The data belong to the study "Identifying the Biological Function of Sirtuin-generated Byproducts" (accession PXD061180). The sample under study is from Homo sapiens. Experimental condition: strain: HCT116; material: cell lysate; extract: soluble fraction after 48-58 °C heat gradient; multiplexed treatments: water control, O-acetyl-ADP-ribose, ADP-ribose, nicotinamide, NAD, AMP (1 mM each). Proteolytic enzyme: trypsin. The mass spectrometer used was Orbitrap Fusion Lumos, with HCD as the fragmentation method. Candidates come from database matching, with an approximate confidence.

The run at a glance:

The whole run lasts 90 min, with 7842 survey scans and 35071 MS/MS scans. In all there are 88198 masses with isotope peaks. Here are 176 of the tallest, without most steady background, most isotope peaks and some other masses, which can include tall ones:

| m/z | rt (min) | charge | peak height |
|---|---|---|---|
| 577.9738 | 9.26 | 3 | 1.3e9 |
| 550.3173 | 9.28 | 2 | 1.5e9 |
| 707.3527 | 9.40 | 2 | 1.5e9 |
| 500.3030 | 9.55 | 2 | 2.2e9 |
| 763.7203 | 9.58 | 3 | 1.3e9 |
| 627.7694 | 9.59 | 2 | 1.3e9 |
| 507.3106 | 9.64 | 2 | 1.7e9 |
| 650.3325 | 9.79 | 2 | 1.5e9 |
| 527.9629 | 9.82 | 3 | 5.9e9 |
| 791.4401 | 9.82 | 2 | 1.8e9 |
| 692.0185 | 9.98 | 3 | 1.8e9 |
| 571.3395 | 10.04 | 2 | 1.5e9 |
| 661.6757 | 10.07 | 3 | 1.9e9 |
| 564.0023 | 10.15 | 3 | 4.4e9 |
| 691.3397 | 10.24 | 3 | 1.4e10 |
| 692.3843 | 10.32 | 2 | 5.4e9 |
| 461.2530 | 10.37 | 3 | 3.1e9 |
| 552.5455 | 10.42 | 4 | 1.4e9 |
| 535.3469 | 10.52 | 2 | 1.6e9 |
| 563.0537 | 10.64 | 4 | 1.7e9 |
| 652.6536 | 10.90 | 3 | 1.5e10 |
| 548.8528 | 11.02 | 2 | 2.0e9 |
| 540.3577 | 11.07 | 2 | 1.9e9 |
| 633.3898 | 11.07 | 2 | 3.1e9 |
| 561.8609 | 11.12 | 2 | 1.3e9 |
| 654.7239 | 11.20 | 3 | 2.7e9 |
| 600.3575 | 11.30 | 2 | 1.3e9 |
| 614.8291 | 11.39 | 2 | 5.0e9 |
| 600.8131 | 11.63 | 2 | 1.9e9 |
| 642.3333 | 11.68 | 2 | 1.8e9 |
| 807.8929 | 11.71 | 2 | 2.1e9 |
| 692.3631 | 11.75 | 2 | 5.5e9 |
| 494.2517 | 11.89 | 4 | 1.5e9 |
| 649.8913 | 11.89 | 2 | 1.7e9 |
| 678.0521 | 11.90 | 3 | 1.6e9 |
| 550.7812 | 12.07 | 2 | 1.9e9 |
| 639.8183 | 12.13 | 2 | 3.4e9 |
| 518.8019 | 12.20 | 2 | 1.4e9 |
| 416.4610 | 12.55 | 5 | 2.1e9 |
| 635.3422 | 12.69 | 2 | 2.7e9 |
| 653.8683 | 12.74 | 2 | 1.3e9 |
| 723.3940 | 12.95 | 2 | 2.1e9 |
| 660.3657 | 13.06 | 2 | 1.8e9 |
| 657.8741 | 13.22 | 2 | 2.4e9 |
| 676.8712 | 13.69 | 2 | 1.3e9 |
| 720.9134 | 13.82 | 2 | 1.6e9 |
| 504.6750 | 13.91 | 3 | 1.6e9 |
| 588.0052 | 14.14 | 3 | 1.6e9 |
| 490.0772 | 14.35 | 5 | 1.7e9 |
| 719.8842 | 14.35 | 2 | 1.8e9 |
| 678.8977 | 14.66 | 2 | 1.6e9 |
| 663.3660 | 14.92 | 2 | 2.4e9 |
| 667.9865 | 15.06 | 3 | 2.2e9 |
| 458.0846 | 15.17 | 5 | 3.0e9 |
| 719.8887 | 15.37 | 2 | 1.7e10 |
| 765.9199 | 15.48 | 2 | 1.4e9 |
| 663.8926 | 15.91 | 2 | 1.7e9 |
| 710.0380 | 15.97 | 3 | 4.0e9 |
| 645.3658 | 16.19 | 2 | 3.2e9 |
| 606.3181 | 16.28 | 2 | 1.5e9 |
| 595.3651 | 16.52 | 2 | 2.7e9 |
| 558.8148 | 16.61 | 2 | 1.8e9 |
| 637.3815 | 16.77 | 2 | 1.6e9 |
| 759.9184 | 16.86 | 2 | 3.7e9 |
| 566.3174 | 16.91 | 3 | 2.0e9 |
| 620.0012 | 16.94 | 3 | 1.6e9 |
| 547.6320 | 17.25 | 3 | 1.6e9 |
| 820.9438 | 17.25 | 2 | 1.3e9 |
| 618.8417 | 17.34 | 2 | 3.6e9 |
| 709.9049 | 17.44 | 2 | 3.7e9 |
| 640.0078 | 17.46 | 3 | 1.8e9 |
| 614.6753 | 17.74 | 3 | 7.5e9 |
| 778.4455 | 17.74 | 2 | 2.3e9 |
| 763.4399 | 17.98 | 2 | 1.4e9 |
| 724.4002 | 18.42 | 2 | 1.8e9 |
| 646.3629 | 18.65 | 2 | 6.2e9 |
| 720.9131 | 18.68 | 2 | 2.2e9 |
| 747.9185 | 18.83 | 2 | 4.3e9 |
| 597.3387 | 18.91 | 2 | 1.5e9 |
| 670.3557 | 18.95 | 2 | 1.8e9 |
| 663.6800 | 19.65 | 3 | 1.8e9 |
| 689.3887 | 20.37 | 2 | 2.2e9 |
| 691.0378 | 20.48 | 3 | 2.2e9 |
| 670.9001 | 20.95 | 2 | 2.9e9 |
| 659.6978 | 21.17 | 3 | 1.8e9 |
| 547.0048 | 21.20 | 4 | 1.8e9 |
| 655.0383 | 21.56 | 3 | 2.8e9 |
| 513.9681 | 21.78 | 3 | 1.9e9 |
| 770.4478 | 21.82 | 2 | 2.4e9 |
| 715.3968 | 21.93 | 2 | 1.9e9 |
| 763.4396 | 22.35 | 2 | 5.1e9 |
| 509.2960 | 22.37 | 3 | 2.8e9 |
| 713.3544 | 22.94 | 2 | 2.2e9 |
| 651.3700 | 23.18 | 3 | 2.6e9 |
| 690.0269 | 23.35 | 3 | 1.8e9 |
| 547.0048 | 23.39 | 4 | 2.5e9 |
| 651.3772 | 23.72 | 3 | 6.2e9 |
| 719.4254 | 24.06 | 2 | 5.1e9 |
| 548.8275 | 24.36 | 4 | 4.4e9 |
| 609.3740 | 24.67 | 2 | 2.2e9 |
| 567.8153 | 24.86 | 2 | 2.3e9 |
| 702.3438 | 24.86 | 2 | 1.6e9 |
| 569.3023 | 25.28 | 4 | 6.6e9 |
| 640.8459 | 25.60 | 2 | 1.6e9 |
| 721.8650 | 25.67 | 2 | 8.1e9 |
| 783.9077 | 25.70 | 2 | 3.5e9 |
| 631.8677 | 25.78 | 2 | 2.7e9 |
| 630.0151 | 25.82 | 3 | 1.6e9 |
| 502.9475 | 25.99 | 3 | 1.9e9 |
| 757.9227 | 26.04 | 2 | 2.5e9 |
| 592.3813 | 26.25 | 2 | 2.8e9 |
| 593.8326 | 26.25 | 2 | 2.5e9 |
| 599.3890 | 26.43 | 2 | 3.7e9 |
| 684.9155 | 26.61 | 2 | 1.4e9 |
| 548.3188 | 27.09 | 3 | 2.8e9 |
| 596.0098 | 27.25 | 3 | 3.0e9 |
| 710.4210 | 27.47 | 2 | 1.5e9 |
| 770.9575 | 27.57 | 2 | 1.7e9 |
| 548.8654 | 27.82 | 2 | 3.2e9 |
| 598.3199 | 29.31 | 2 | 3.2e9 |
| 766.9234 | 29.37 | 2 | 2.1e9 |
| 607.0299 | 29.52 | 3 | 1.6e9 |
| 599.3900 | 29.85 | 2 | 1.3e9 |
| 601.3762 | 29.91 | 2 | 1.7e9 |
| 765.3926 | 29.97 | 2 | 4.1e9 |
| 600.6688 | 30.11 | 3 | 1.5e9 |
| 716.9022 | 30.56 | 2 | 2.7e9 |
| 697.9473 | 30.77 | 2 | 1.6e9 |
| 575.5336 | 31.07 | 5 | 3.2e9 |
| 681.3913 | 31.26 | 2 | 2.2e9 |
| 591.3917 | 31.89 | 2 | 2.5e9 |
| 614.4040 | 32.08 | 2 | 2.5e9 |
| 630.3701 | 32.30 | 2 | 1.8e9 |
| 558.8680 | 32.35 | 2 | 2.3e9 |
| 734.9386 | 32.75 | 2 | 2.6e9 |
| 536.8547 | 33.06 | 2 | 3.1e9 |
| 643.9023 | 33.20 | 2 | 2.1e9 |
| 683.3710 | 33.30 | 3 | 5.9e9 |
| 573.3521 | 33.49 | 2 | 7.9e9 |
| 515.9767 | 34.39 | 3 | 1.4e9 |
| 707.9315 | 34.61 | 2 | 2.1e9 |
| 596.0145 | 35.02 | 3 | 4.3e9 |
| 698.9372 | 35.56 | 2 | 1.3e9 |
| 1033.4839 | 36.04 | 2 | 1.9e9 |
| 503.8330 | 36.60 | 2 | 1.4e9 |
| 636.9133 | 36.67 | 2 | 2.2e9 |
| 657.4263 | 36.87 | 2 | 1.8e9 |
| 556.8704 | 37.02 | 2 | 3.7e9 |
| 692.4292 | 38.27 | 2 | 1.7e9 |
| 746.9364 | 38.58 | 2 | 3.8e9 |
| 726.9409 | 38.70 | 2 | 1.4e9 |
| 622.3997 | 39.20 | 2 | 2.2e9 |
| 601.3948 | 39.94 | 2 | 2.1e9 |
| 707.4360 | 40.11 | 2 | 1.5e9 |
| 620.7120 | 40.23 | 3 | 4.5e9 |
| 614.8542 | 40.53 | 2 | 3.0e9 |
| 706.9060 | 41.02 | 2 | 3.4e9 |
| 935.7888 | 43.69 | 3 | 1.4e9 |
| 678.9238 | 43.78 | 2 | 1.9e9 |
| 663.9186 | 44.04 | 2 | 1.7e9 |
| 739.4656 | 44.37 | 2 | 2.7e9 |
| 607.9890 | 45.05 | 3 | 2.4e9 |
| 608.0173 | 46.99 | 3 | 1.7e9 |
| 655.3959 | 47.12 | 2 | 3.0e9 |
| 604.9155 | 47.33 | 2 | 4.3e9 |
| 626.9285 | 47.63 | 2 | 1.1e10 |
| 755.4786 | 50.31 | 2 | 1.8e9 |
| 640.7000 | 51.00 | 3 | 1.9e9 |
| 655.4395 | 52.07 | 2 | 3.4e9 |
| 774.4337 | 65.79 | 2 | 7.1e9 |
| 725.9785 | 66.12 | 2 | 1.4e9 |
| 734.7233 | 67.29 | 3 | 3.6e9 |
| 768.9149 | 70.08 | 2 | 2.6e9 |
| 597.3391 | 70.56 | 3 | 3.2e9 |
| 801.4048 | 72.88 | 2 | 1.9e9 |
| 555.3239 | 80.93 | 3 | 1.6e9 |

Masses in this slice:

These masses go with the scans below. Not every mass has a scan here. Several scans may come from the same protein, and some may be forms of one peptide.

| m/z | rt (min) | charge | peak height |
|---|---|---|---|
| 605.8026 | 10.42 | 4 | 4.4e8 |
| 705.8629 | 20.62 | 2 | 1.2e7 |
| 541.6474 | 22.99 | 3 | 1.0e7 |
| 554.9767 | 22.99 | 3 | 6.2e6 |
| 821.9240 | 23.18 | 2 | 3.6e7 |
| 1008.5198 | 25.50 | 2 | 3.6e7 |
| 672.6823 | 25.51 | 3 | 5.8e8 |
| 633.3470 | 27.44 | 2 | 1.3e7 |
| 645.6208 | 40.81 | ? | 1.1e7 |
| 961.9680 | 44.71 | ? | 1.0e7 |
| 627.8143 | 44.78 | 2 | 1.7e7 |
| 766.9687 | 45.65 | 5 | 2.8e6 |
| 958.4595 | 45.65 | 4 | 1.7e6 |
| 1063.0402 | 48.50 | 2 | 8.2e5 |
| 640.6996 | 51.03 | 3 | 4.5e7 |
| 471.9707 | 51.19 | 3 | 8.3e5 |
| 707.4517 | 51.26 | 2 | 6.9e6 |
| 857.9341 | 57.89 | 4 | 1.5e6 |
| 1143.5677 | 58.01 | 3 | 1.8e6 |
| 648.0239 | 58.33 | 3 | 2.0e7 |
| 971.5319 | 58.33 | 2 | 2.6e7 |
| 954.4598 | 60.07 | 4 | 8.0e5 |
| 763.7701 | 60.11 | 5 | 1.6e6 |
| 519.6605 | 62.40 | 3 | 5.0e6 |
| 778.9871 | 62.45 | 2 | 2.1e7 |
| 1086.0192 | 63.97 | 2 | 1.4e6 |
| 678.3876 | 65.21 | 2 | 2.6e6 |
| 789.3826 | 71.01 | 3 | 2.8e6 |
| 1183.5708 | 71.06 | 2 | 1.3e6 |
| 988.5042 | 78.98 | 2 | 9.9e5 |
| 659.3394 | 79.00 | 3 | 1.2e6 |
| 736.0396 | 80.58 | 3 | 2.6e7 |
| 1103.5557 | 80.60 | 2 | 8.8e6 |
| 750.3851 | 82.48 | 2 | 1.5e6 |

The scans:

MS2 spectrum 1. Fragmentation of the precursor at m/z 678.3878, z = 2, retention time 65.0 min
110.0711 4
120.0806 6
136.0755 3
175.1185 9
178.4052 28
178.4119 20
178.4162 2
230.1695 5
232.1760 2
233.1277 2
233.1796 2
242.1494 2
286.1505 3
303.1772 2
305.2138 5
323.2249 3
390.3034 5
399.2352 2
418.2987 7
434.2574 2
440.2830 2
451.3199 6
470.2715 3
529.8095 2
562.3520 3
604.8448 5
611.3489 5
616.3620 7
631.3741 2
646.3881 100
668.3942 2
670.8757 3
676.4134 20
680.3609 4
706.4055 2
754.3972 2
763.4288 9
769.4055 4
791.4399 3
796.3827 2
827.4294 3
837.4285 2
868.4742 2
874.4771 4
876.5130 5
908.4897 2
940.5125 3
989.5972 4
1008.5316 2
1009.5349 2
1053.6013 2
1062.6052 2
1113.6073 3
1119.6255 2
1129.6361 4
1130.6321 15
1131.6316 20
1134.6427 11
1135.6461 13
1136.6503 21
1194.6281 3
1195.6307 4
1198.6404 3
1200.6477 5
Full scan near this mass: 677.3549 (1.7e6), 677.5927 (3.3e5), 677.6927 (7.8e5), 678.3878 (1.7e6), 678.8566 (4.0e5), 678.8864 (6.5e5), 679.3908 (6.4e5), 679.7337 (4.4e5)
Peptide call: [TMTpro]-LM[Oxidation]DFLLQR
ID confidence: 99%
Assigned peaks: F immonium (120.0806), y1 (175.1185), y2-17 (286.1505), y2 (303.1772), intact tag (305.2138), a1 (390.3034), y3-17 (399.2352), b1 (418.2987), b3-64 (616.3620), precursor-64(2+) (646.3881), y5 (676.4134), b3 (680.3609), b4-64 (763.4288), y6 (791.4399), b4 (827.4294), y7-64 (874.4771), b5-64 (876.5130), b5 (940.5125), b6-64 (989.5972), b6 (1053.6013)

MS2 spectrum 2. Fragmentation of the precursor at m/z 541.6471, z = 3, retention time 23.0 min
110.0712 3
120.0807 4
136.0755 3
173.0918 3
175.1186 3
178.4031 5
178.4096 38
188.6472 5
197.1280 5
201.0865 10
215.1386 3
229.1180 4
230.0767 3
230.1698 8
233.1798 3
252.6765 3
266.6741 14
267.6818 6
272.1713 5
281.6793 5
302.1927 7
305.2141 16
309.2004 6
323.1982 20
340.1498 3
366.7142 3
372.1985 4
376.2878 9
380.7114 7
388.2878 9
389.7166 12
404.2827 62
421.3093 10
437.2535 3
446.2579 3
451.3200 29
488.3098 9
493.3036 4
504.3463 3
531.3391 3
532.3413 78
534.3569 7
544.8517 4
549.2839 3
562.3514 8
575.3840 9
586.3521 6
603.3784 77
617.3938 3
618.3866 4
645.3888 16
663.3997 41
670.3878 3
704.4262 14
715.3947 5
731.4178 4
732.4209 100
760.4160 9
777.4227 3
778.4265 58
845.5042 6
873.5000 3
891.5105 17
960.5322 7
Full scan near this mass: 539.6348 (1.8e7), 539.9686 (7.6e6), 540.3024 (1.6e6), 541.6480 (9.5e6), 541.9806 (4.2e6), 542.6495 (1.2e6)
Peptide call: [TMTpro]-VQAELDET[Dehydrated]K[TMTpro]
ID confidence: 85%
Assigned peaks: AE-28 internal (173.0918), AE internal (201.0865), LD internal (229.1180), y2(2+) (267.6818), intact tag (305.2141), y3-18(2+) (323.1982), a1 (376.2878), y4-18(2+) (380.7114), y4(2+) (389.7166), b1 (404.2827), y5-18(2+) (437.2535), y5(2+) (446.2579), y1 (451.3200), a2 (504.3463), b2 (532.3413), y2 (534.3569), a3 (575.3840), b3-17 (586.3521), b3 (603.3784), y3-18 (645.3888), y3 (663.3997), a4 (704.4262), b4-17 (715.3947), b4 (732.4209), y4-18 (760.4160), y4 (778.4265), b5 (845.5042), y5-18 (873.5000), y5 (891.5105), b6 (960.5322)

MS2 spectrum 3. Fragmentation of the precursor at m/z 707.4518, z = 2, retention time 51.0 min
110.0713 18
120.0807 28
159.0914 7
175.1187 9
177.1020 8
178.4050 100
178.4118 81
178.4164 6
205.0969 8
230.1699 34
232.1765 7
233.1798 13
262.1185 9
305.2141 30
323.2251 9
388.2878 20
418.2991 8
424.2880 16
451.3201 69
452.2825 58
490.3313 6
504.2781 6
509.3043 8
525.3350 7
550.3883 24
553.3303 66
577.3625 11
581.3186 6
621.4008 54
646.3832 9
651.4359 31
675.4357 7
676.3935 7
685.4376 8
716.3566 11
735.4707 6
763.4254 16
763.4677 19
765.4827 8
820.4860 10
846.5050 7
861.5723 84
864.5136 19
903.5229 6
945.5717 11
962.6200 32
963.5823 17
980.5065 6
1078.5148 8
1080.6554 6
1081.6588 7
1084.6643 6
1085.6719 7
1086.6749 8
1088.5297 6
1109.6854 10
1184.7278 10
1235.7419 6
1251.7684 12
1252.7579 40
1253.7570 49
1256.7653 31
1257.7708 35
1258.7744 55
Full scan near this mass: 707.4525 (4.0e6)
Peptide call: [TMTpro]-FTPLTVK[TMTpro]
ID confidence: 95%
Assigned peaks: F immonium (120.0807), intact tag (305.2141), a1 (424.2880), y1 (451.3201), b1 (452.2825), a2 (525.3350), y2 (550.3883), b2 (553.3303), y3 (651.4359), a4 (735.4707), b4 (763.4677), b5-18 (846.5050), y5 (861.5723), b5 (864.5136), b6-18 (945.5717), y6 (962.6200), b6 (963.5823)

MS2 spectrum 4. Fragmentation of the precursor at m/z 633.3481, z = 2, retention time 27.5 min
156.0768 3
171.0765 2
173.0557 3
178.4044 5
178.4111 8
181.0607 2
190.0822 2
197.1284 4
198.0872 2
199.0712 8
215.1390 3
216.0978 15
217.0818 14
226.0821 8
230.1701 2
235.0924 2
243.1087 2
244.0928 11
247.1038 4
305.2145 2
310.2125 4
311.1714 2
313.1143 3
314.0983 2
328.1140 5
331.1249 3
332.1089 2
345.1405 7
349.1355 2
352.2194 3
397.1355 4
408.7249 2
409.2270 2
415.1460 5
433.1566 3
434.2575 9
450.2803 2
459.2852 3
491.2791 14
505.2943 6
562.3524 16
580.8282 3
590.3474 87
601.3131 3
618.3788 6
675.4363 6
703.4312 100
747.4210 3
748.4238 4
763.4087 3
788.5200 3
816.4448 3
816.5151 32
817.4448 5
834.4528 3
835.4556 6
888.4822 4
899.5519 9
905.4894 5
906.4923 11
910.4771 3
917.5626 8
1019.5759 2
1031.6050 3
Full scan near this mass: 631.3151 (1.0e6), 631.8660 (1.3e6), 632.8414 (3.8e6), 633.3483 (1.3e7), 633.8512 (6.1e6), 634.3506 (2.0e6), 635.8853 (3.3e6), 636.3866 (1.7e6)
Peptide call: [TMTpro]-EGVILTNES
ID confidence: 99%
Assigned peaks: LT-18 internal (197.1284), TN-18 internal (198.0872), LT internal (215.1390), TN internal (216.0978), y2-18 (217.0818), NE-18 internal (226.0821), y2 (235.0924), NE internal (244.0928), intact tag (305.2145), y3-18 (331.1249), y3-17 (332.1089), TNE internal (345.1405), y3 (349.1355), y4-17 (433.1566), b1 (434.2575), b2 (491.2791), a3 (562.3524), b3 (590.3474), a4 (675.4363), b4 (703.4312), a5 (788.5200), b5 (816.5151), b6-18 (899.5519), b6 (917.5626), b7 (1031.6050)

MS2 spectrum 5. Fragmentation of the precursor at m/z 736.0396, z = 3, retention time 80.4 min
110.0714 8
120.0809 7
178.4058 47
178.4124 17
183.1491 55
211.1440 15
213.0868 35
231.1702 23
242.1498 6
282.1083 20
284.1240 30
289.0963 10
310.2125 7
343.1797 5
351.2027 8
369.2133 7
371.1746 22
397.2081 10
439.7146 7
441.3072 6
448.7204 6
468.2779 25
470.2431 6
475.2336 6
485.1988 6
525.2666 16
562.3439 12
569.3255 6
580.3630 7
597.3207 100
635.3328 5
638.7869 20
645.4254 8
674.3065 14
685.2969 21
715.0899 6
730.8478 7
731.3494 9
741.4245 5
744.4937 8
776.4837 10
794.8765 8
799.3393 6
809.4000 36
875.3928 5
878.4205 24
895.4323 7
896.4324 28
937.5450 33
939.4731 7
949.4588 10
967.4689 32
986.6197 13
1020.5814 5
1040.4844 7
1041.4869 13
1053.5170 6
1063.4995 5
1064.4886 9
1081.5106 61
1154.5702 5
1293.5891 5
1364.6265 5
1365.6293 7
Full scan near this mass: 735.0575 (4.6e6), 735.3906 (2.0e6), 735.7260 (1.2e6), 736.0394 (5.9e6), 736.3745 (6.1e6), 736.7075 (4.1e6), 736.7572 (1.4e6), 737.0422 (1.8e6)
Peptide call: [TMTpro]-YEPDSANPDALQC[Carbamidomethyl]PIVL
ID confidence: 99%
Assigned peaks: y2 (231.1702), PDA internal (284.1240), PIV internal (310.2125), C[Carbamidomethyl]PI internal (371.1746), PDAL internal (397.2081), y4 (441.3072), b1 (468.2779), C[Carbamidomethyl]PIV internal (470.2431), PDSAN internal (485.1988), PDALQ internal (525.2666), a2 (569.3255), b2 (597.3207), PDALQC[Carbamidomethyl] internal (685.2969), b4 (809.4000), b5-18 (878.4205), b5 (896.4324), a6 (939.4731), b6-18 (949.4588), b6 (967.4689), a7 (1053.5170), b7-18 (1063.4995), b7-17 (1064.4886), b7 (1081.5106), b9 (1293.5891), b10 (1364.6265), b10+i (1365.6293)

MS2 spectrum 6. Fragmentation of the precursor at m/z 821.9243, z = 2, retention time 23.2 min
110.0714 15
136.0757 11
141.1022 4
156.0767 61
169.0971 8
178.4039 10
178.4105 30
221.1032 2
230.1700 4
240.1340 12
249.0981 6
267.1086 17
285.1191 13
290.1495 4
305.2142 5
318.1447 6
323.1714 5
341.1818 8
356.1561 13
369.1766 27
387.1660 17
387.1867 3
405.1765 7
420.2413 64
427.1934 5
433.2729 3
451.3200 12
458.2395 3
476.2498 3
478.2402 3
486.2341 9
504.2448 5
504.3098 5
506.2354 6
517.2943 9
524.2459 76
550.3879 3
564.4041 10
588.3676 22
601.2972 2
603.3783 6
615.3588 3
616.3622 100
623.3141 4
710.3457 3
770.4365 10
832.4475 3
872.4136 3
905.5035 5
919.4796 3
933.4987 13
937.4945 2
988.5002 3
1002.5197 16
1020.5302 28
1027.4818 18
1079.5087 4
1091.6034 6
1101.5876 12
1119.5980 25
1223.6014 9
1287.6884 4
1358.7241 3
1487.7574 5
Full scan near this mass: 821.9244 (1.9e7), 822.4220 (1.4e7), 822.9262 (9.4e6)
Peptide call: [TMTpro]-DPVPGYSVPAAEH
ID confidence: 99%
Assigned peaks: H immonium (110.0714), Y immonium (136.0757), PA-28 internal (141.1022), y1 (156.0767), PA internal (169.0971), PAA internal (240.1340), y2-18 (267.1086), y2 (285.1191), intact tag (305.2142), PGY internal (318.1447), y3 (356.1561), PAAE internal (369.1766), PGYS internal (405.1765), b1 (420.2413), y4 (427.1934), PGYSV internal (504.2448), y5-18 (506.2354), b2 (517.2943), y5 (524.2459), a3 (588.3676), PVPGYS internal (601.2972), b3 (616.3622), y6 (623.3141), y7 (710.3457), b5 (770.4365), a6 (905.5035), b6 (933.4987), b7-18 (1002.5197), b7 (1020.5302), y10 (1027.4818), a8 (1091.6034), b8-18 (1101.5876), b8 (1119.5980), y12 (1223.6014), b10 (1287.6884), b11 (1358.7241), b12 (1487.7574)

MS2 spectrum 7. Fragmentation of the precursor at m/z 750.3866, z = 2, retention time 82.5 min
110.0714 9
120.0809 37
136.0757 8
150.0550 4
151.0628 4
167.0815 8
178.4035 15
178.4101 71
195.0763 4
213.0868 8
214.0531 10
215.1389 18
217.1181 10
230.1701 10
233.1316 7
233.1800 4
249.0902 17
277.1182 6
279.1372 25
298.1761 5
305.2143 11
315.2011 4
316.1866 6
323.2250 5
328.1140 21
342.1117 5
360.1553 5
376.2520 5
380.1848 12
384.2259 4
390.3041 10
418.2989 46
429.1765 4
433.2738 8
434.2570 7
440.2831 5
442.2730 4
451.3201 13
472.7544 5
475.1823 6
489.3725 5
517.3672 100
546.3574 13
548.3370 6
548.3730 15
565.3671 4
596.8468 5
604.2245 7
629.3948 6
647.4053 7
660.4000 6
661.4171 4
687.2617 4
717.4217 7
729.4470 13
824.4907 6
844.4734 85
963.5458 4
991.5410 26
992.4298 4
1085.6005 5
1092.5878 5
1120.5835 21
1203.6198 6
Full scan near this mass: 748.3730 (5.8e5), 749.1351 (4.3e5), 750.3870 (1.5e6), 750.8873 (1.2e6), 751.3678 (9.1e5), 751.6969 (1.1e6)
Peptide call: [TMTpro]-IVPDDFETM[Oxidation]L
ID confidence: 99%
Assigned peaks: F immonium (120.0809), PD internal (213.0868), y2-64 (215.1389), TM[Oxidation] internal (249.0902), FE internal (277.1182), y2 (279.1372), intact tag (305.2143), y3-64 (316.1866), PDD internal (328.1140), y3 (380.1848), a1 (390.3041), b1 (418.2989), PDDF internal (475.1823), a2 (489.3725), b2 (517.3672), PDDFE internal (604.2245), b4 (729.4470), b5 (844.4734), a6 (963.5458), b6 (991.5410), a7 (1092.5878), b7 (1120.5835), b8-18 (1203.6198)

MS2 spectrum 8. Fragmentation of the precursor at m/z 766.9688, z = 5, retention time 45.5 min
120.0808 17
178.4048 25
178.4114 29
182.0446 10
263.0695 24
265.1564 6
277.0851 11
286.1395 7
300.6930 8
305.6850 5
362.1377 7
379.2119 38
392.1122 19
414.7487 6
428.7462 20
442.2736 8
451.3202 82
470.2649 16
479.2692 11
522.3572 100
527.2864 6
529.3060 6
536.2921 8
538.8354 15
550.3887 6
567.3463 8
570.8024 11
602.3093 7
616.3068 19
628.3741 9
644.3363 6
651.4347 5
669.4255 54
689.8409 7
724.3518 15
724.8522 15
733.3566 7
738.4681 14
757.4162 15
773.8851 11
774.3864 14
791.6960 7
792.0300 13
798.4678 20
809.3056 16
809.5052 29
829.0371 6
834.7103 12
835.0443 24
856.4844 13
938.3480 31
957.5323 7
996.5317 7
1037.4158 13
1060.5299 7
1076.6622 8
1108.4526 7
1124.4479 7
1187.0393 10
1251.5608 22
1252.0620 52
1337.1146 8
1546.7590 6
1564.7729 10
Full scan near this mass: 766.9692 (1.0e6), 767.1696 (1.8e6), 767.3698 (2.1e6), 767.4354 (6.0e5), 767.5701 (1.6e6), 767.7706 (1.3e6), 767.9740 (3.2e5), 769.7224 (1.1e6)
Peptide call: [TMTpro]-HSVEVTNC[Carbamidomethyl]FSVPHNESEDEVAVDM[Oxidation]EFAK[TMTpro]
ID confidence: 99%
Assigned peaks: F immonium (120.0808), DM[Oxidation] internal (263.0695), b2(2+) (265.1564), M[Oxidation]E internal (277.0851), AVD internal (286.1395), b3-18(2+) (305.6850), VDM[Oxidation] internal (362.1377), b4(2+) (379.2119), DM[Oxidation]E internal (392.1122), b5(2+) (428.7462), b1 (442.2736), y1 (451.3202), b6-18(2+) (470.2649), b6(2+) (479.2692), y2 (522.3572), b7-18(2+) (527.2864), b2 (529.3060), b7(2+) (536.2921), b8(2+) (616.3068), b3 (628.3741), y3 (669.4255), b9(2+) (689.8409), b10-18(2+) (724.3518), b10-18(2+)+i (724.8522), b10(2+) (733.3566), b4 (757.4162), b11-18(2+) (773.8851), b11-18(2+)+i (774.3864), b18(3+) (791.6960), b18(3+)+i (792.0300), y4 (798.4678), b19(3+) (834.7103), b19(3+)+i (835.0443), b5 (856.4844), b6 (957.5323), y6-64 (996.5317), y6 (1060.5299), b18(2+) (1187.0393), b19(2+) (1251.5608), b19(2+)+i (1252.0620), b11-18 (1546.7590), b11 (1564.7729)

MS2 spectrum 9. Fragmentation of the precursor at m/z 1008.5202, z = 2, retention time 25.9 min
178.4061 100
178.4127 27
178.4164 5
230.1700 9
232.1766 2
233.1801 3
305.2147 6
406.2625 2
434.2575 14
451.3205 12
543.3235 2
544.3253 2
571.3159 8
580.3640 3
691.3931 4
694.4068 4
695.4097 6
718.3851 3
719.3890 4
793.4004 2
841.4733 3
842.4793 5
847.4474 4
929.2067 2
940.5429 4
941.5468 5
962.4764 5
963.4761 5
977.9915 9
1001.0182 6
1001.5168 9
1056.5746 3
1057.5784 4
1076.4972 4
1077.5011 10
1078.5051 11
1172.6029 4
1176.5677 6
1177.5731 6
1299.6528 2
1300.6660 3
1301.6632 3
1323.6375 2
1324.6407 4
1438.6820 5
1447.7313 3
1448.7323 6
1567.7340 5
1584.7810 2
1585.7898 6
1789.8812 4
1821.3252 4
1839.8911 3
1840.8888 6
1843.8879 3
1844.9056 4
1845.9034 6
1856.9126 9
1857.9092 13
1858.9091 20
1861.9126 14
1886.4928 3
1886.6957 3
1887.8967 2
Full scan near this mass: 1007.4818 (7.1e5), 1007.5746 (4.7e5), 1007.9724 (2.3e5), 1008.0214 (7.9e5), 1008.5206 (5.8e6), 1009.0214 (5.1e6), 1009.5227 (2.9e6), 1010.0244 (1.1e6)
Peptide call: [TMTpro]-EHFQDDVFNEK[TMTpro]
ID confidence: 90%
Assigned peaks: intact tag (305.2147), a1 (406.2625), b1 (434.2575), y1 (451.3205), a2 (543.3235), b2 (571.3159), y2 (580.3640), y3 (694.4068), b3 (718.3851), y4 (841.4733), y5 (940.5429), y5+i (941.5468), b6 (1076.4972)

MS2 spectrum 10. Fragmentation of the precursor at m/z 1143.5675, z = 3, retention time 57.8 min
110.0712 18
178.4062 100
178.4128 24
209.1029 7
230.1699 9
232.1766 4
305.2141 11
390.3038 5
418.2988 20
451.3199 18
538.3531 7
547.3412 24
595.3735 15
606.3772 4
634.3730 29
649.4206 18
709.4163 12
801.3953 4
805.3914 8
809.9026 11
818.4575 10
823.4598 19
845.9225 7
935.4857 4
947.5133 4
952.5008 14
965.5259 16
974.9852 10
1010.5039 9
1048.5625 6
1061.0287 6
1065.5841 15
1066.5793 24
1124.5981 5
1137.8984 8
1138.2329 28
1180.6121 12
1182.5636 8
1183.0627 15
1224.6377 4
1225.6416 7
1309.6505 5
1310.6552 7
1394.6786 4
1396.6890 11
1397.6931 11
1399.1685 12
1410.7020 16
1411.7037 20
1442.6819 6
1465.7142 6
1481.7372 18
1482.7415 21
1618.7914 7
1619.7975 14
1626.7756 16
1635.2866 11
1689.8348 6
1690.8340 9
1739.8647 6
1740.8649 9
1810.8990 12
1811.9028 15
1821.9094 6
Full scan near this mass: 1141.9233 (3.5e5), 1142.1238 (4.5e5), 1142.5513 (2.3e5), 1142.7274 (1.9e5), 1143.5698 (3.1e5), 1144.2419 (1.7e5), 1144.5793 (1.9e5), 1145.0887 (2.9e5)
Peptide call: [TMTpro]-LESPSFTGTGDTEIAHATEDLENNGSK[TMTpro]
ID confidence: 99%
Assigned peaks: H immonium (110.0712), AH internal (209.1029), intact tag (305.2141), a1 (390.3038), b1 (418.2988), y1 (451.3199), y2 (538.3531), b2 (547.3412), y3 (595.3735), a3 (606.3772), b3 (634.3730), y4 (709.4163), y12-17(2+) (801.3953), y12(2+) (809.9026), b5 (818.4575), y5 (823.4598), b6-18 (947.5133), y6 (952.5008), b6 (965.5259), b7-18 (1048.5625), y7 (1065.5841), b7 (1066.5793), precursor-17(3+) (1137.8984), precursor-17(3+)+i (1138.2329), y8 (1180.6121), b20(2+) (1182.5636), b20(2+)+i (1183.0627), b9 (1224.6377), y9 (1309.6505), y9+i (1310.6552), b11 (1396.6890), b11+i (1397.6931), y10 (1410.7020), y10+i (1411.7037), y11 (1481.7372), y11+i (1482.7415), y12 (1618.7914), y12+i (1619.7975), b13 (1626.7756), y13 (1689.8348), y13+i (1690.8340), b14 (1739.8647), b14+i (1740.8649), b15 (1810.8990), b15+i (1811.9028)

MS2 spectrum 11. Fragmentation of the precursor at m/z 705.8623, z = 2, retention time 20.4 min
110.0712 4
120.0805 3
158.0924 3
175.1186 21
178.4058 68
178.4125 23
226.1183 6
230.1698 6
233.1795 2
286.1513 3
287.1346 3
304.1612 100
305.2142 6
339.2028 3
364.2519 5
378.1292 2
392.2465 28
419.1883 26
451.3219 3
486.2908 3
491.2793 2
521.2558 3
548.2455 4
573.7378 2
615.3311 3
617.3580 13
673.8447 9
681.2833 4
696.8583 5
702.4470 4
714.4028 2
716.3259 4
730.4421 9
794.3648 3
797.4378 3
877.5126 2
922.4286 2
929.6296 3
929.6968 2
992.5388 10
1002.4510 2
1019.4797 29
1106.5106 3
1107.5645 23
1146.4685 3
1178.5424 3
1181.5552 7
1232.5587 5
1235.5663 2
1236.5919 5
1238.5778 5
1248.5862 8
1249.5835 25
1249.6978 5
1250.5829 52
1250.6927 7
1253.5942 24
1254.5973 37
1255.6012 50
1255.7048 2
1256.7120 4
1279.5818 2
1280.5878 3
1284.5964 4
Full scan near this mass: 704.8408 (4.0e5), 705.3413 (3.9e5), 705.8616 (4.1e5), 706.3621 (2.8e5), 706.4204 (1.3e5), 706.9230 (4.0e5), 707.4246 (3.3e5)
Peptide call: [TMTpro]-SPQIFDDER
ID confidence: 99%
Assigned peaks: F immonium (120.0805), y1-17 (158.0924), y1 (175.1186), PQ internal (226.1183), y2-18 (286.1513), y2-17 (287.1346), y2 (304.1612), intact tag (305.2142), PQI internal (339.2028), a1 (364.2519), FDD internal (378.1292), b1 (392.2465), y3 (419.1883), b3 (617.3580), y5 (681.2833), precursor-18(2+) (696.8583), a4 (702.4470), PQIFDD internal (716.3259), b4 (730.4421), y6 (794.3648), b5 (877.5126), y7 (922.4286), b6 (992.5388), y8-17 (1002.4510), y8 (1019.4797), b7 (1107.5645)

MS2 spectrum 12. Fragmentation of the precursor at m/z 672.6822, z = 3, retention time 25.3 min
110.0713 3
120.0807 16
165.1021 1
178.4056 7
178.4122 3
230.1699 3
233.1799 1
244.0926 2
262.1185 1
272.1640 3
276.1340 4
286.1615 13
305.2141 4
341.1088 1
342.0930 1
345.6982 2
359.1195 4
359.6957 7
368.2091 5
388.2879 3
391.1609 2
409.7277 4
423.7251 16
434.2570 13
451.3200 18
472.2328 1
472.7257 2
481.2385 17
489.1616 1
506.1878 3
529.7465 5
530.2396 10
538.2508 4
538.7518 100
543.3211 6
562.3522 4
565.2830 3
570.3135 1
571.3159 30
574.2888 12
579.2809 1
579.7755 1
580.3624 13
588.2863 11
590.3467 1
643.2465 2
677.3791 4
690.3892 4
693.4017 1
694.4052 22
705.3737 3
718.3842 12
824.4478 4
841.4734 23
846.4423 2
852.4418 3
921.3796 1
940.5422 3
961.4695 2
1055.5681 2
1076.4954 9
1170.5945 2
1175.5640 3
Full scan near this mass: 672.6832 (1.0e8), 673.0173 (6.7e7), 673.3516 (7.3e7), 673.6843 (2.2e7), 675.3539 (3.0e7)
Same neutral mass as scan 9, at another charge. Shared peaks include scan 9's b2, b3, b6, y1, y2, y3, y4 and y5.
Peptide call: [TMTpro]-EHFQDDVFNEK[TMTpro]
ID confidence: 99%
Assigned peaks: H immonium (110.0713), F immonium (120.0807), QD internal (244.0926), FN internal (262.1185), FQ internal (276.1340), b2(2+) (286.1615), intact tag (305.2141), QDD internal (359.1195), b3(2+) (359.6957), FQD internal (391.1609), b4(2+) (423.7251), b1 (434.2570), y1 (451.3200), b5-18(2+) (472.2328), b5-17(2+) (472.7257), b5(2+) (481.2385), FQDD internal (506.1878), b6-18(2+) (529.7465), b6-17(2+) (530.2396), b6(2+) (538.7518), a2 (543.3211), y2-18 (562.3522), b2 (571.3159), b7-18(2+) (579.2809), b7-17(2+) (579.7755), y2 (580.3624), b7(2+) (588.2863), y3-17 (677.3791), a3 (690.3892), y3 (694.4052), b3 (718.3842), y4-17 (824.4478), y4 (841.4734), b4 (846.4423), y5 (940.5422), b5 (961.4695), y6 (1055.5681), b6 (1076.4954), y7 (1170.5945), b7 (1175.5640)

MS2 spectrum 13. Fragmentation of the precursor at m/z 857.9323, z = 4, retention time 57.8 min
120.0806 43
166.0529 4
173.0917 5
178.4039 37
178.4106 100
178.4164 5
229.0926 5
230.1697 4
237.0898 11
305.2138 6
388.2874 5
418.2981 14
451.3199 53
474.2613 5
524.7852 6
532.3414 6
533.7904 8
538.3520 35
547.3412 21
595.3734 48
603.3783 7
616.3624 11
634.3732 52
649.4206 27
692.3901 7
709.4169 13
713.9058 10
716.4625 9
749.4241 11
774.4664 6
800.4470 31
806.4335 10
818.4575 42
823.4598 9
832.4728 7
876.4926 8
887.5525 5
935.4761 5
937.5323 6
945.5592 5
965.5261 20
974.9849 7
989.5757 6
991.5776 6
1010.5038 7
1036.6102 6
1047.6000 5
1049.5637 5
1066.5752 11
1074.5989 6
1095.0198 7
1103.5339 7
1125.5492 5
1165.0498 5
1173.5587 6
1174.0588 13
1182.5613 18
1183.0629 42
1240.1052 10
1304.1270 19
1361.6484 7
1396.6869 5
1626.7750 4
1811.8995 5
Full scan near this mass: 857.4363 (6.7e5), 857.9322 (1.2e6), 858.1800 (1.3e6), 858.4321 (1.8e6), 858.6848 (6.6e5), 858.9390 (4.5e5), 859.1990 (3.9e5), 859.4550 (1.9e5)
The same neutral mass as scan 10, at another charge and at about the same time. Shared peaks include scan 10's b11, b13, b20(2+), y1, y2, y3, y4 and y5.
Peptide call: [TMTpro]-LESPSFTGTGDTEIAHATEDLENNGSK[TMTpro]
ID confidence: 99%
Assigned peaks: F immonium (120.0806), AT internal (173.0917), NN internal (229.0926), intact tag (305.2138), b1 (418.2981), y1 (451.3199), y7-17(2+) (524.7852), y2 (538.3520), b2 (547.3412), y3 (595.3734), b3-18 (616.3624), b3 (634.3732), y4-17 (692.3901), y4 (709.4169), b5-18 (800.4470), y5-17 (806.4335), b5 (818.4575), y5 (823.4598), y6-17 (935.4761), a6 (937.5323), b6 (965.5261), b7 (1066.5752), b20-18(2+) (1173.5587), b20-18(2+)+i (1174.0588), b20(2+) (1182.5613), b20(2+)+i (1183.0629), b11 (1396.6869), b13 (1626.7750)

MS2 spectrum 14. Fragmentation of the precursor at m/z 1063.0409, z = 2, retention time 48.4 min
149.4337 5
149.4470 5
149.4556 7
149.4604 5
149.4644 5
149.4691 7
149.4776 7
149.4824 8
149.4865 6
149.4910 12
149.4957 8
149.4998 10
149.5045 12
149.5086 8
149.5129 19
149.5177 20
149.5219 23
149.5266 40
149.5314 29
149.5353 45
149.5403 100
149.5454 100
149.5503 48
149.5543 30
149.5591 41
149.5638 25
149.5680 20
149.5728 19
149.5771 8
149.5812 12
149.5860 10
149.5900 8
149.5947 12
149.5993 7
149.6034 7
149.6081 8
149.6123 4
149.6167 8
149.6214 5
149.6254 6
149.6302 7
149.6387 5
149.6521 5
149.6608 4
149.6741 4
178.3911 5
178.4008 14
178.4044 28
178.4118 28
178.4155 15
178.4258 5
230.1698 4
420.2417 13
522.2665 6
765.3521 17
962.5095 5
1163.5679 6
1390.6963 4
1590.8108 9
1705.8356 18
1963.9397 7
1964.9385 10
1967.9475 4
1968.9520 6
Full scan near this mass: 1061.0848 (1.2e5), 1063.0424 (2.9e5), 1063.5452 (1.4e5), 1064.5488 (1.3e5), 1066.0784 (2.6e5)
Peptide call: [TMTpro]-N[Deamidated]DSLAGVVIADNEYPSR
ID confidence: 80%
Assigned peaks: b1 (420.2417), y4 (522.2665), y6 (765.3521), b7 (962.5095), y10 (1163.5679), y13 (1390.6963), y15 (1590.8108), y16 (1705.8356)

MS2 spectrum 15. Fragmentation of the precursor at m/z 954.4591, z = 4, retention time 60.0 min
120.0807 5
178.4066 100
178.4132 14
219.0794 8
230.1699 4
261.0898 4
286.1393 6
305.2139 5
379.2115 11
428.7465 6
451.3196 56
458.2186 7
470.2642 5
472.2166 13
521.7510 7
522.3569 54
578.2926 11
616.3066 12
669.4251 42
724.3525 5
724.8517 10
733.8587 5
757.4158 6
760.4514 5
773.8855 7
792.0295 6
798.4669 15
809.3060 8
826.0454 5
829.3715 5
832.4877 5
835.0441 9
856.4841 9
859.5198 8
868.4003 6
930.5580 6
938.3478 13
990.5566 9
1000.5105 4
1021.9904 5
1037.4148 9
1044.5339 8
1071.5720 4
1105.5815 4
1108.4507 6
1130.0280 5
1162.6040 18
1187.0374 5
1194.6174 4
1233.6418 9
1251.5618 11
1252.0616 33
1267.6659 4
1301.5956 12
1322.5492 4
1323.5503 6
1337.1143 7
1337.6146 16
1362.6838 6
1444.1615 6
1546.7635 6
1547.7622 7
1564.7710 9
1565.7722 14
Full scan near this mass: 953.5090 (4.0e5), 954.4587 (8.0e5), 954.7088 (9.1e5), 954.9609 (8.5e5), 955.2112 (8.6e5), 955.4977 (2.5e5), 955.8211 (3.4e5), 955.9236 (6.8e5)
Against scan 8, the neutral mass is about 16.00 Da lighter. The peaks in common include that scan's b8(2+), b11, b18(2+), b19(2+), y1, y2, y3 and y4. Moved by the same mass: scan 8's y6 to 1044.5339.
Peptide call: [TMTpro]-HSVEVTNC[Carbamidomethyl]FSVPHNESEDEVAVDMEFAK[TMTpro]
ID confidence: 90%
Assigned peaks: F immonium (120.0807), AVD internal (286.1393), intact tag (305.2139), b4(2+) (379.2115), b5(2+) (428.7465), y1 (451.3196), b6-18(2+) (470.2642), y2 (522.3569), b8(2+) (616.3066), y3 (669.4251), b10-18(2+) (724.3525), b4 (757.4158), b11-18(2+) (773.8855), y4 (798.4669), b5 (856.4841), y6 (1044.5339), b7 (1071.5720), b18(2+) (1187.0374), b19(2+) (1251.5618), b11-18 (1546.7635), b11-18+i (1547.7622), b11 (1564.7710), b11+i (1565.7722)

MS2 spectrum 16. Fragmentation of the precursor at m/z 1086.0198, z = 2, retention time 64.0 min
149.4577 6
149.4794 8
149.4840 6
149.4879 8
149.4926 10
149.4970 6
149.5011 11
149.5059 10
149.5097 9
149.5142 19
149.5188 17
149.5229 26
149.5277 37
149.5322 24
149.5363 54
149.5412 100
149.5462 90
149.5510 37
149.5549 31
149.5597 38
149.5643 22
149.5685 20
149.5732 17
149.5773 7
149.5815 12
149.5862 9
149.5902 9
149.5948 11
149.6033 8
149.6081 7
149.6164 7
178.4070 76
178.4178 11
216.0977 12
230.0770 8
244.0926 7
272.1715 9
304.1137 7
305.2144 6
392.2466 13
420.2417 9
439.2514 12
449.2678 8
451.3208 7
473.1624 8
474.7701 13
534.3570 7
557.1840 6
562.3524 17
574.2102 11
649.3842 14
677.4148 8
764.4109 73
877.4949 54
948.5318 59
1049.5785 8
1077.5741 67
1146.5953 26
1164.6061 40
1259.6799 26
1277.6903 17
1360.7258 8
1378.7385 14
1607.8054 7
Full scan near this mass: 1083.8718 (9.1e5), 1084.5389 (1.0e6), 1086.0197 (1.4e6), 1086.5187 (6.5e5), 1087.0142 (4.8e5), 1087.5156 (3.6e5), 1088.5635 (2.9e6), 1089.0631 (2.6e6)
Peptide call: [TMTpro]-SGLSDLAESLTNDNETNS
ID confidence: 99%
Assigned peaks: y3-17 (304.1137), intact tag (305.2144), b1 (392.2466), b2 (449.2678), NDNE internal (473.1624), a3 (534.3570), b3 (562.3524), b4 (649.3842), b5 (764.4109), b6 (877.4949), b7 (948.5318), a8 (1049.5785), b8 (1077.5741), b9-18 (1146.5953), b9 (1164.6061), b10-18 (1259.6799), b10 (1277.6903), b11-18 (1360.7258), b11 (1378.7385), b13 (1607.8054)

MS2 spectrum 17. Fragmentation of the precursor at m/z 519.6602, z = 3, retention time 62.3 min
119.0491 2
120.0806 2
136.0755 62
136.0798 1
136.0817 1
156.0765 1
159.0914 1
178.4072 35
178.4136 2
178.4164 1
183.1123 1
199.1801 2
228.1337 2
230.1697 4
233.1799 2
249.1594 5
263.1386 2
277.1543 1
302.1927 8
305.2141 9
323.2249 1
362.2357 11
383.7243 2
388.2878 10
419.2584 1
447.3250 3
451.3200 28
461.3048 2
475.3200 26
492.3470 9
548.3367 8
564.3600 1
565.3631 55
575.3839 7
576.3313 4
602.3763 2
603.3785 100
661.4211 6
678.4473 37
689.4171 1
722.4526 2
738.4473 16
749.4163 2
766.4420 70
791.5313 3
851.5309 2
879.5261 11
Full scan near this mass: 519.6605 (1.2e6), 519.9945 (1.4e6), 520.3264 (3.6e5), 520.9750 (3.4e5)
Peptide call: [TMTpro]-GLQYILNK[TMTpro]
ID confidence: 99%
Assigned peaks: Y immonium (136.0755), LN internal (228.1337), YI-28 internal (249.1594), YI internal (277.1543), intact tag (305.2141), b1 (362.2357), a2 (447.3250), y1 (451.3200), b2 (475.3200), y2-17 (548.3367), y2 (565.3631), a3 (575.3839), b3 (603.3785), y3-17 (661.4211), y3 (678.4473), a4 (738.4473), b4-17 (749.4163), b4 (766.4420), y4 (791.5313), a5 (851.5309), b5 (879.5261)

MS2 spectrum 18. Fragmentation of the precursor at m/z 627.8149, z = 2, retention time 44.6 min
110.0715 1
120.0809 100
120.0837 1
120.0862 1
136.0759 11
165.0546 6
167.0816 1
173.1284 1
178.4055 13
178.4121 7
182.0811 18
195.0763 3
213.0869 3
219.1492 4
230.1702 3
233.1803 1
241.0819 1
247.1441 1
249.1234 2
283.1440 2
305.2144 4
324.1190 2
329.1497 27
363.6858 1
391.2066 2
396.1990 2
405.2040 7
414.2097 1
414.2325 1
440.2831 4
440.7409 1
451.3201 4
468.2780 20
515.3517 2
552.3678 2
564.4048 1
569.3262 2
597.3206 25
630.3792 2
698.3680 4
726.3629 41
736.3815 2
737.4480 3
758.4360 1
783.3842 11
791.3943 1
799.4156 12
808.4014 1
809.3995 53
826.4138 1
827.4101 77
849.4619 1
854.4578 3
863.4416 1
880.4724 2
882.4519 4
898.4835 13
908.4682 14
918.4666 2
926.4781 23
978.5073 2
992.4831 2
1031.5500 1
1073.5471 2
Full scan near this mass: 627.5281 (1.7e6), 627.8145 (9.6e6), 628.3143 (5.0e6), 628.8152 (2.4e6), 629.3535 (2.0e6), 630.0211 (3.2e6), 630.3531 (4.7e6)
Peptide call: [TMTpro]-YEETVFY
ID confidence: 99%
Assigned peaks: F immonium (120.0809), Y immonium (136.0759), y1 (182.0811), VF-28 internal (219.1492), VF internal (247.1441), intact tag (305.2144), y2 (329.1497), a1 (440.2831), b1 (468.2780), a2 (569.3262), b2 (597.3206), a3 (698.3680), b3 (726.3629), a4 (799.4156), b4-18 (809.3995), b4 (827.4101), a5 (898.4835), b5-18 (908.4682), b5 (926.4781), b6 (1073.5471)

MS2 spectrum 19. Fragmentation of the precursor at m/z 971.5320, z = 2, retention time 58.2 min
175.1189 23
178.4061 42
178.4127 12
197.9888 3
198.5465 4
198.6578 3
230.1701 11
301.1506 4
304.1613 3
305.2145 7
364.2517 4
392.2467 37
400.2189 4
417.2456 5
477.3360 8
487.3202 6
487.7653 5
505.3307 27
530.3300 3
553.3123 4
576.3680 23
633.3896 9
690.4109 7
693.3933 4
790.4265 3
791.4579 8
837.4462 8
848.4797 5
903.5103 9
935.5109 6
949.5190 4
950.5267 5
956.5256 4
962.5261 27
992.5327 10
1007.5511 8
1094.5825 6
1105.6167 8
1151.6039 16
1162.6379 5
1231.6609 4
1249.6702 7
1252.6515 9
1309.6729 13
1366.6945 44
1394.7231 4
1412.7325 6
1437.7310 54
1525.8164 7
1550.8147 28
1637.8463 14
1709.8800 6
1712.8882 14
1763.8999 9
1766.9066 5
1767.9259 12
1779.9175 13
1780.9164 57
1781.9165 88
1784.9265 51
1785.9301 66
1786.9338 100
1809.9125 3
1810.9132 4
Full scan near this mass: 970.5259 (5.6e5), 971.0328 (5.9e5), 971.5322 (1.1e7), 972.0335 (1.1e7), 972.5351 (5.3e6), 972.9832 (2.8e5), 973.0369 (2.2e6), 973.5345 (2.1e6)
Peptide call: [TMTpro]-SIAGGTGSGLGSYLLER
ID confidence: 99%
Assigned peaks: y1 (175.1189), y2 (304.1613), intact tag (305.2145), a1 (364.2517), b1 (392.2467), y3-17 (400.2189), y3 (417.2456), a2 (477.3360), b2-18 (487.3202), b2 (505.3307), y4 (530.3300), b3 (576.3680), b4 (633.3896), b5 (690.4109), y5 (693.3933), b6 (791.4579), y7 (837.4462), b7 (848.4797), b8 (935.5109), y8 (950.5267), precursor-18(2+) (962.5261), b9 (992.5327), y9 (1007.5511), y10 (1094.5825), b10 (1105.6167), y11 (1151.6039), b11 (1162.6379), b12-18 (1231.6609), b12 (1249.6702), y12 (1252.6515), y13 (1309.6729), y14 (1366.6945), b13-18 (1394.7231), b13 (1412.7325), y15 (1437.7310), b14 (1525.8164), y16 (1550.8147)

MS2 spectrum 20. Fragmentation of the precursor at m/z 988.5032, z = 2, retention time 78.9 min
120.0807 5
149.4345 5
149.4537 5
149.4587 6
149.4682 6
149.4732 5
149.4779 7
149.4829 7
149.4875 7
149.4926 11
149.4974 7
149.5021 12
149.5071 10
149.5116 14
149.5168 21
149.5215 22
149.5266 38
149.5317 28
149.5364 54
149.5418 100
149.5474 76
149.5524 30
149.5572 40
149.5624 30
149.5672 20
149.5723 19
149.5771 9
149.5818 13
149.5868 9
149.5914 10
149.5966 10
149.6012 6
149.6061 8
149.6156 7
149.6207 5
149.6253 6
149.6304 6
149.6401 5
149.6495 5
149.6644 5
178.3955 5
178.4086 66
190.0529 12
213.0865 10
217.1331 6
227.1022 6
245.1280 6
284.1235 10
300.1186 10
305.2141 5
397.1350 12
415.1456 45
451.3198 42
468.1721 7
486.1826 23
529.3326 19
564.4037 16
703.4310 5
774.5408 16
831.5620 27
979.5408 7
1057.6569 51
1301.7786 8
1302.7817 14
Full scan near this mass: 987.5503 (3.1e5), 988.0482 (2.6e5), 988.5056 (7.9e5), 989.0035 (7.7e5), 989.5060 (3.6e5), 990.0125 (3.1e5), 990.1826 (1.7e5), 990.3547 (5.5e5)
Peptide call: [Acetyl]-M[Oxidation]APDSDPFPEGPLLK[TMTpro]
ID confidence: 99%
Assigned peaks: F immonium (120.0807), b1 (190.0529), intact tag (305.2141), y1 (451.3198), y7(2+) (529.3326), y2 (564.4037), y4 (774.5408), y5 (831.5620), y7 (1057.6569), y9 (1301.7786)

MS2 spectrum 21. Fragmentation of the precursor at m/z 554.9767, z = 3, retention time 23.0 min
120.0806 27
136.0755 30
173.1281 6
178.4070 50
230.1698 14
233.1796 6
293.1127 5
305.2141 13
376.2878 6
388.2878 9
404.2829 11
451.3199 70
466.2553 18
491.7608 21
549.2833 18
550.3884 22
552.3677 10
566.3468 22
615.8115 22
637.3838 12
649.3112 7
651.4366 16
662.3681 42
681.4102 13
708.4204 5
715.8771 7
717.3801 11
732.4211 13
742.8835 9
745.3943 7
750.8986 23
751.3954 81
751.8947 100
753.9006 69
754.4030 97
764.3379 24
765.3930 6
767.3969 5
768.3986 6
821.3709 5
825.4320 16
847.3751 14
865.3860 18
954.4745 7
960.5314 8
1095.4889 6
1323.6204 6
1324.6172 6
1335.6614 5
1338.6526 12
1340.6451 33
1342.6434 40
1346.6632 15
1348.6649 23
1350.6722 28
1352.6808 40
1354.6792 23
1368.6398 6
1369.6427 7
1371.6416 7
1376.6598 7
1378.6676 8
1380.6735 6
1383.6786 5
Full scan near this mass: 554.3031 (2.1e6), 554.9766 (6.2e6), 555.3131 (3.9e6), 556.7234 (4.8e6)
Peptide call: [TMTpro]-VQAELDETK[TMTpro] and a sodium ion in place of a proton (+21.982 Da), position not fixed by the fragments
ID confidence: 90%
Assigned peaks: intact tag (305.2141), a1 (376.2878), b1 (404.2829), y1 (451.3199), y2 (552.3677), y3 (681.4102), b4 (754.4030)

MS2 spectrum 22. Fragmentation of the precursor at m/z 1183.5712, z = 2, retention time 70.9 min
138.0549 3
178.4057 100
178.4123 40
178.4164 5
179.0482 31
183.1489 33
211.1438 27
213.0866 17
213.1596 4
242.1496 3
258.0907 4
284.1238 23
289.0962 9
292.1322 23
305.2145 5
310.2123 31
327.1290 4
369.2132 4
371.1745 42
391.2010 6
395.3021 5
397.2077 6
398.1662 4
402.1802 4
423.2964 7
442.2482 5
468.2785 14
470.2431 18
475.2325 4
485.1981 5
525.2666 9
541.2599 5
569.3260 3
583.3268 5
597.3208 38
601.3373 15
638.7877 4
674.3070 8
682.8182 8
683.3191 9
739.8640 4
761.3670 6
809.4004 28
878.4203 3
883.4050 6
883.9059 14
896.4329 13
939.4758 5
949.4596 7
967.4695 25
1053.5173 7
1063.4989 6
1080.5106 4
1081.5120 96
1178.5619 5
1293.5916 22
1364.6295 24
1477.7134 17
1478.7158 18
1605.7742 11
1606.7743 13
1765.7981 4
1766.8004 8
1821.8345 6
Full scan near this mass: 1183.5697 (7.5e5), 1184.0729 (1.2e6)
Against scan 5, this peptide measures about 160.03 Da heavier. Shared peaks include scan 5's b1, b2, b4, b5, b6, b7, b9 and b10. Shifted by that mass: scan 5's y2 to 391.2010 (y3 here), y4 to 601.3373 (y5 here).
Peptide call: [TMTpro]-YEPDSANPDALQC[Carbamidomethyl]PIVLC[Carbamidomethyl]
ID confidence: 99%
Assigned peaks: y1 (179.0482), PI-28 internal (183.1489), PI internal (211.1438), PD internal (213.0866), IV internal (213.1596), LQ internal (242.1496), C[Carbamidomethyl]P internal (258.0907), PDA internal (284.1238), QC[Carbamidomethyl] internal (289.0962), y2 (292.1322), intact tag (305.2145), PIV internal (310.2123), NPD internal (327.1290), C[Carbamidomethyl]PI internal (371.1745), y3 (391.2010), PDAL internal (397.2077), ANPD internal (398.1662), LQC[Carbamidomethyl] internal (402.1802), PIVL internal (423.2964), b1 (468.2785), C[Carbamidomethyl]PIV internal (470.2431), PDSAN internal (485.1981), PDALQ internal (525.2666), a2 (569.3260), b2 (597.3208), y5 (601.3373), y6 (761.3670), b4 (809.4004), b5-18 (878.4203), b5 (896.4329), a6 (939.4758), b6-18 (949.4596), b6 (967.4695), a7 (1053.5173), b7-18 (1063.4989), b7 (1081.5120), b8 (1178.5619), b9 (1293.5916), b10 (1364.6295), b11 (1477.7134), b11+i (1478.7158), b12 (1605.7742), b12+i (1606.7743), b13 (1765.7981)

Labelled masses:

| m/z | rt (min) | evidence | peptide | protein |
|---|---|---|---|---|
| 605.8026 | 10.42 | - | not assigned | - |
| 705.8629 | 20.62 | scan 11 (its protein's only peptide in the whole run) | [TMTpro]-SPQIFDDER | MYO1D (rests on one peptide) |
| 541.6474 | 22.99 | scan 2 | [TMTpro]-VQAELDET[Dehydrated]K[TMTpro] | YKT6 |
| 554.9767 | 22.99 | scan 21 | [TMTpro]-VQAELDETK[TMTpro] plus a sodium ion in place of a proton (+21.982 Da), site not determined | YKT6 |
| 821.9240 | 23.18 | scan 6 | [TMTpro]-DPVPGYSVPAAEH | NAMPT |
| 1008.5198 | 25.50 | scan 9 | [TMTpro]-EHFQDDVFNEK[TMTpro] | NAMPT |
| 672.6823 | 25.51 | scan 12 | [TMTpro]-EHFQDDVFNEK[TMTpro] | NAMPT |
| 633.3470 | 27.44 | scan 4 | [TMTpro]-EGVILTNES | NSUN2 |
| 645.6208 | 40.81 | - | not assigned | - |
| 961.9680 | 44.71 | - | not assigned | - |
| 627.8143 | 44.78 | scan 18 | [TMTpro]-YEETVFY | NAMPT |
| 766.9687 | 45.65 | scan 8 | [TMTpro]-HSVEVTNC[Carbamidomethyl]FSVPHNESEDEVAVDM[Oxidation]EFAK[TMTpro] | EIF3F |
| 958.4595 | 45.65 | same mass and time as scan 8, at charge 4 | [TMTpro]-HSVEVTNC[Carbamidomethyl]FSVPHNESEDEVAVDM[Oxidation]EFAK[TMTpro] | EIF3F |
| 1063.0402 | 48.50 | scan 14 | [TMTpro]-N[Deamidated]DSLAGVVIADNEYPSR (uncertain) | YKT6, if the peptide is right |
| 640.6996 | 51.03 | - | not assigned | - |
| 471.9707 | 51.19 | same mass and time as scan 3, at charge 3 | [TMTpro]-FTPLTVK[TMTpro] | EIF3F |
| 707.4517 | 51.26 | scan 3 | [TMTpro]-FTPLTVK[TMTpro] | EIF3F |
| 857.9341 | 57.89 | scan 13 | [TMTpro]-LESPSFTGTGDTEIAHATEDLENNGSK[TMTpro] | NSUN2 |
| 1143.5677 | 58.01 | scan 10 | [TMTpro]-LESPSFTGTGDTEIAHATEDLENNGSK[TMTpro] | NSUN2 |
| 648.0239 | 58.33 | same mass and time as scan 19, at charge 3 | [TMTpro]-SIAGGTGSGLGSYLLER | TUBG2 (or a close relative) |
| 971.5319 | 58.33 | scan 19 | [TMTpro]-SIAGGTGSGLGSYLLER | TUBG2 (or a close relative) |
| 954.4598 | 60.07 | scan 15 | [TMTpro]-HSVEVTNC[Carbamidomethyl]FSVPHNESEDEVAVDMEFAK[TMTpro] | EIF3F |
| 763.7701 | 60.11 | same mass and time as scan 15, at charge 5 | [TMTpro]-HSVEVTNC[Carbamidomethyl]FSVPHNESEDEVAVDMEFAK[TMTpro] | EIF3F |
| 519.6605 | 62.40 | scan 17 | [TMTpro]-GLQYILNK[TMTpro] | NAMPT |
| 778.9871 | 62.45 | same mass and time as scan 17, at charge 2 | [TMTpro]-GLQYILNK[TMTpro] | NAMPT |
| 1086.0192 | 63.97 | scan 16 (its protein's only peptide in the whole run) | [TMTpro]-SGLSDLAESLTNDNETNS | THOC1 (rests on one peptide) |
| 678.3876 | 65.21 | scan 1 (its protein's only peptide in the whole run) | [TMTpro]-LM[Oxidation]DFLLQR | RMC1 (rests on one peptide) |
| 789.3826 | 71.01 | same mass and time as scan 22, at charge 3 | [TMTpro]-YEPDSANPDALQC[Carbamidomethyl]PIVLC[Carbamidomethyl] | NSUN2 |
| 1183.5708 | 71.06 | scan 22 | [TMTpro]-YEPDSANPDALQC[Carbamidomethyl]PIVLC[Carbamidomethyl] | NSUN2 |
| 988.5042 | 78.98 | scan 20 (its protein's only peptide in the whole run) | [Acetyl]-M[Oxidation]APDSDPFPEGPLLK[TMTpro] | AFG2B (rests on one peptide) |
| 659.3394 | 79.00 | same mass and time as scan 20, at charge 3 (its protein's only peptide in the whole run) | [Acetyl]-M[Oxidation]APDSDPFPEGPLLK[TMTpro] | AFG2B (rests on one peptide) |
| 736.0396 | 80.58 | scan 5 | [TMTpro]-YEPDSANPDALQC[Carbamidomethyl]PIVL | NSUN2 |
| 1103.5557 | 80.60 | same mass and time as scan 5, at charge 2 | [TMTpro]-YEPDSANPDALQC[Carbamidomethyl]PIVL | NSUN2 |
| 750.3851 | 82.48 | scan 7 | [TMTpro]-IVPDDFETM[Oxidation]L | EIF3F |

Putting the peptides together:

- Scans 3, 7, 8 and 15: 3 peptides of Eukaryotic translation initiation factor 3 subunit F (EIF3F, O00303). These scans cover residues 127-154, 232-238 and 318-327 of its 357 residues.
- Scans 4, 5, 10, 13 and 22: 4 peptides of RNA cytosine C(5)-methyltransferase NSUN2 (NSUN2, Q08J23). These scans cover residues 471-497, 661-678 and 713-721 of its 767 residues.
- Scans 6, 9, 12, 17 and 18: 4 peptides of Nicotinamide phosphoribosyltransferase (NAMPT, P43490). These scans cover residues 54-68, 89-99 and 235-247 of its 491 residues.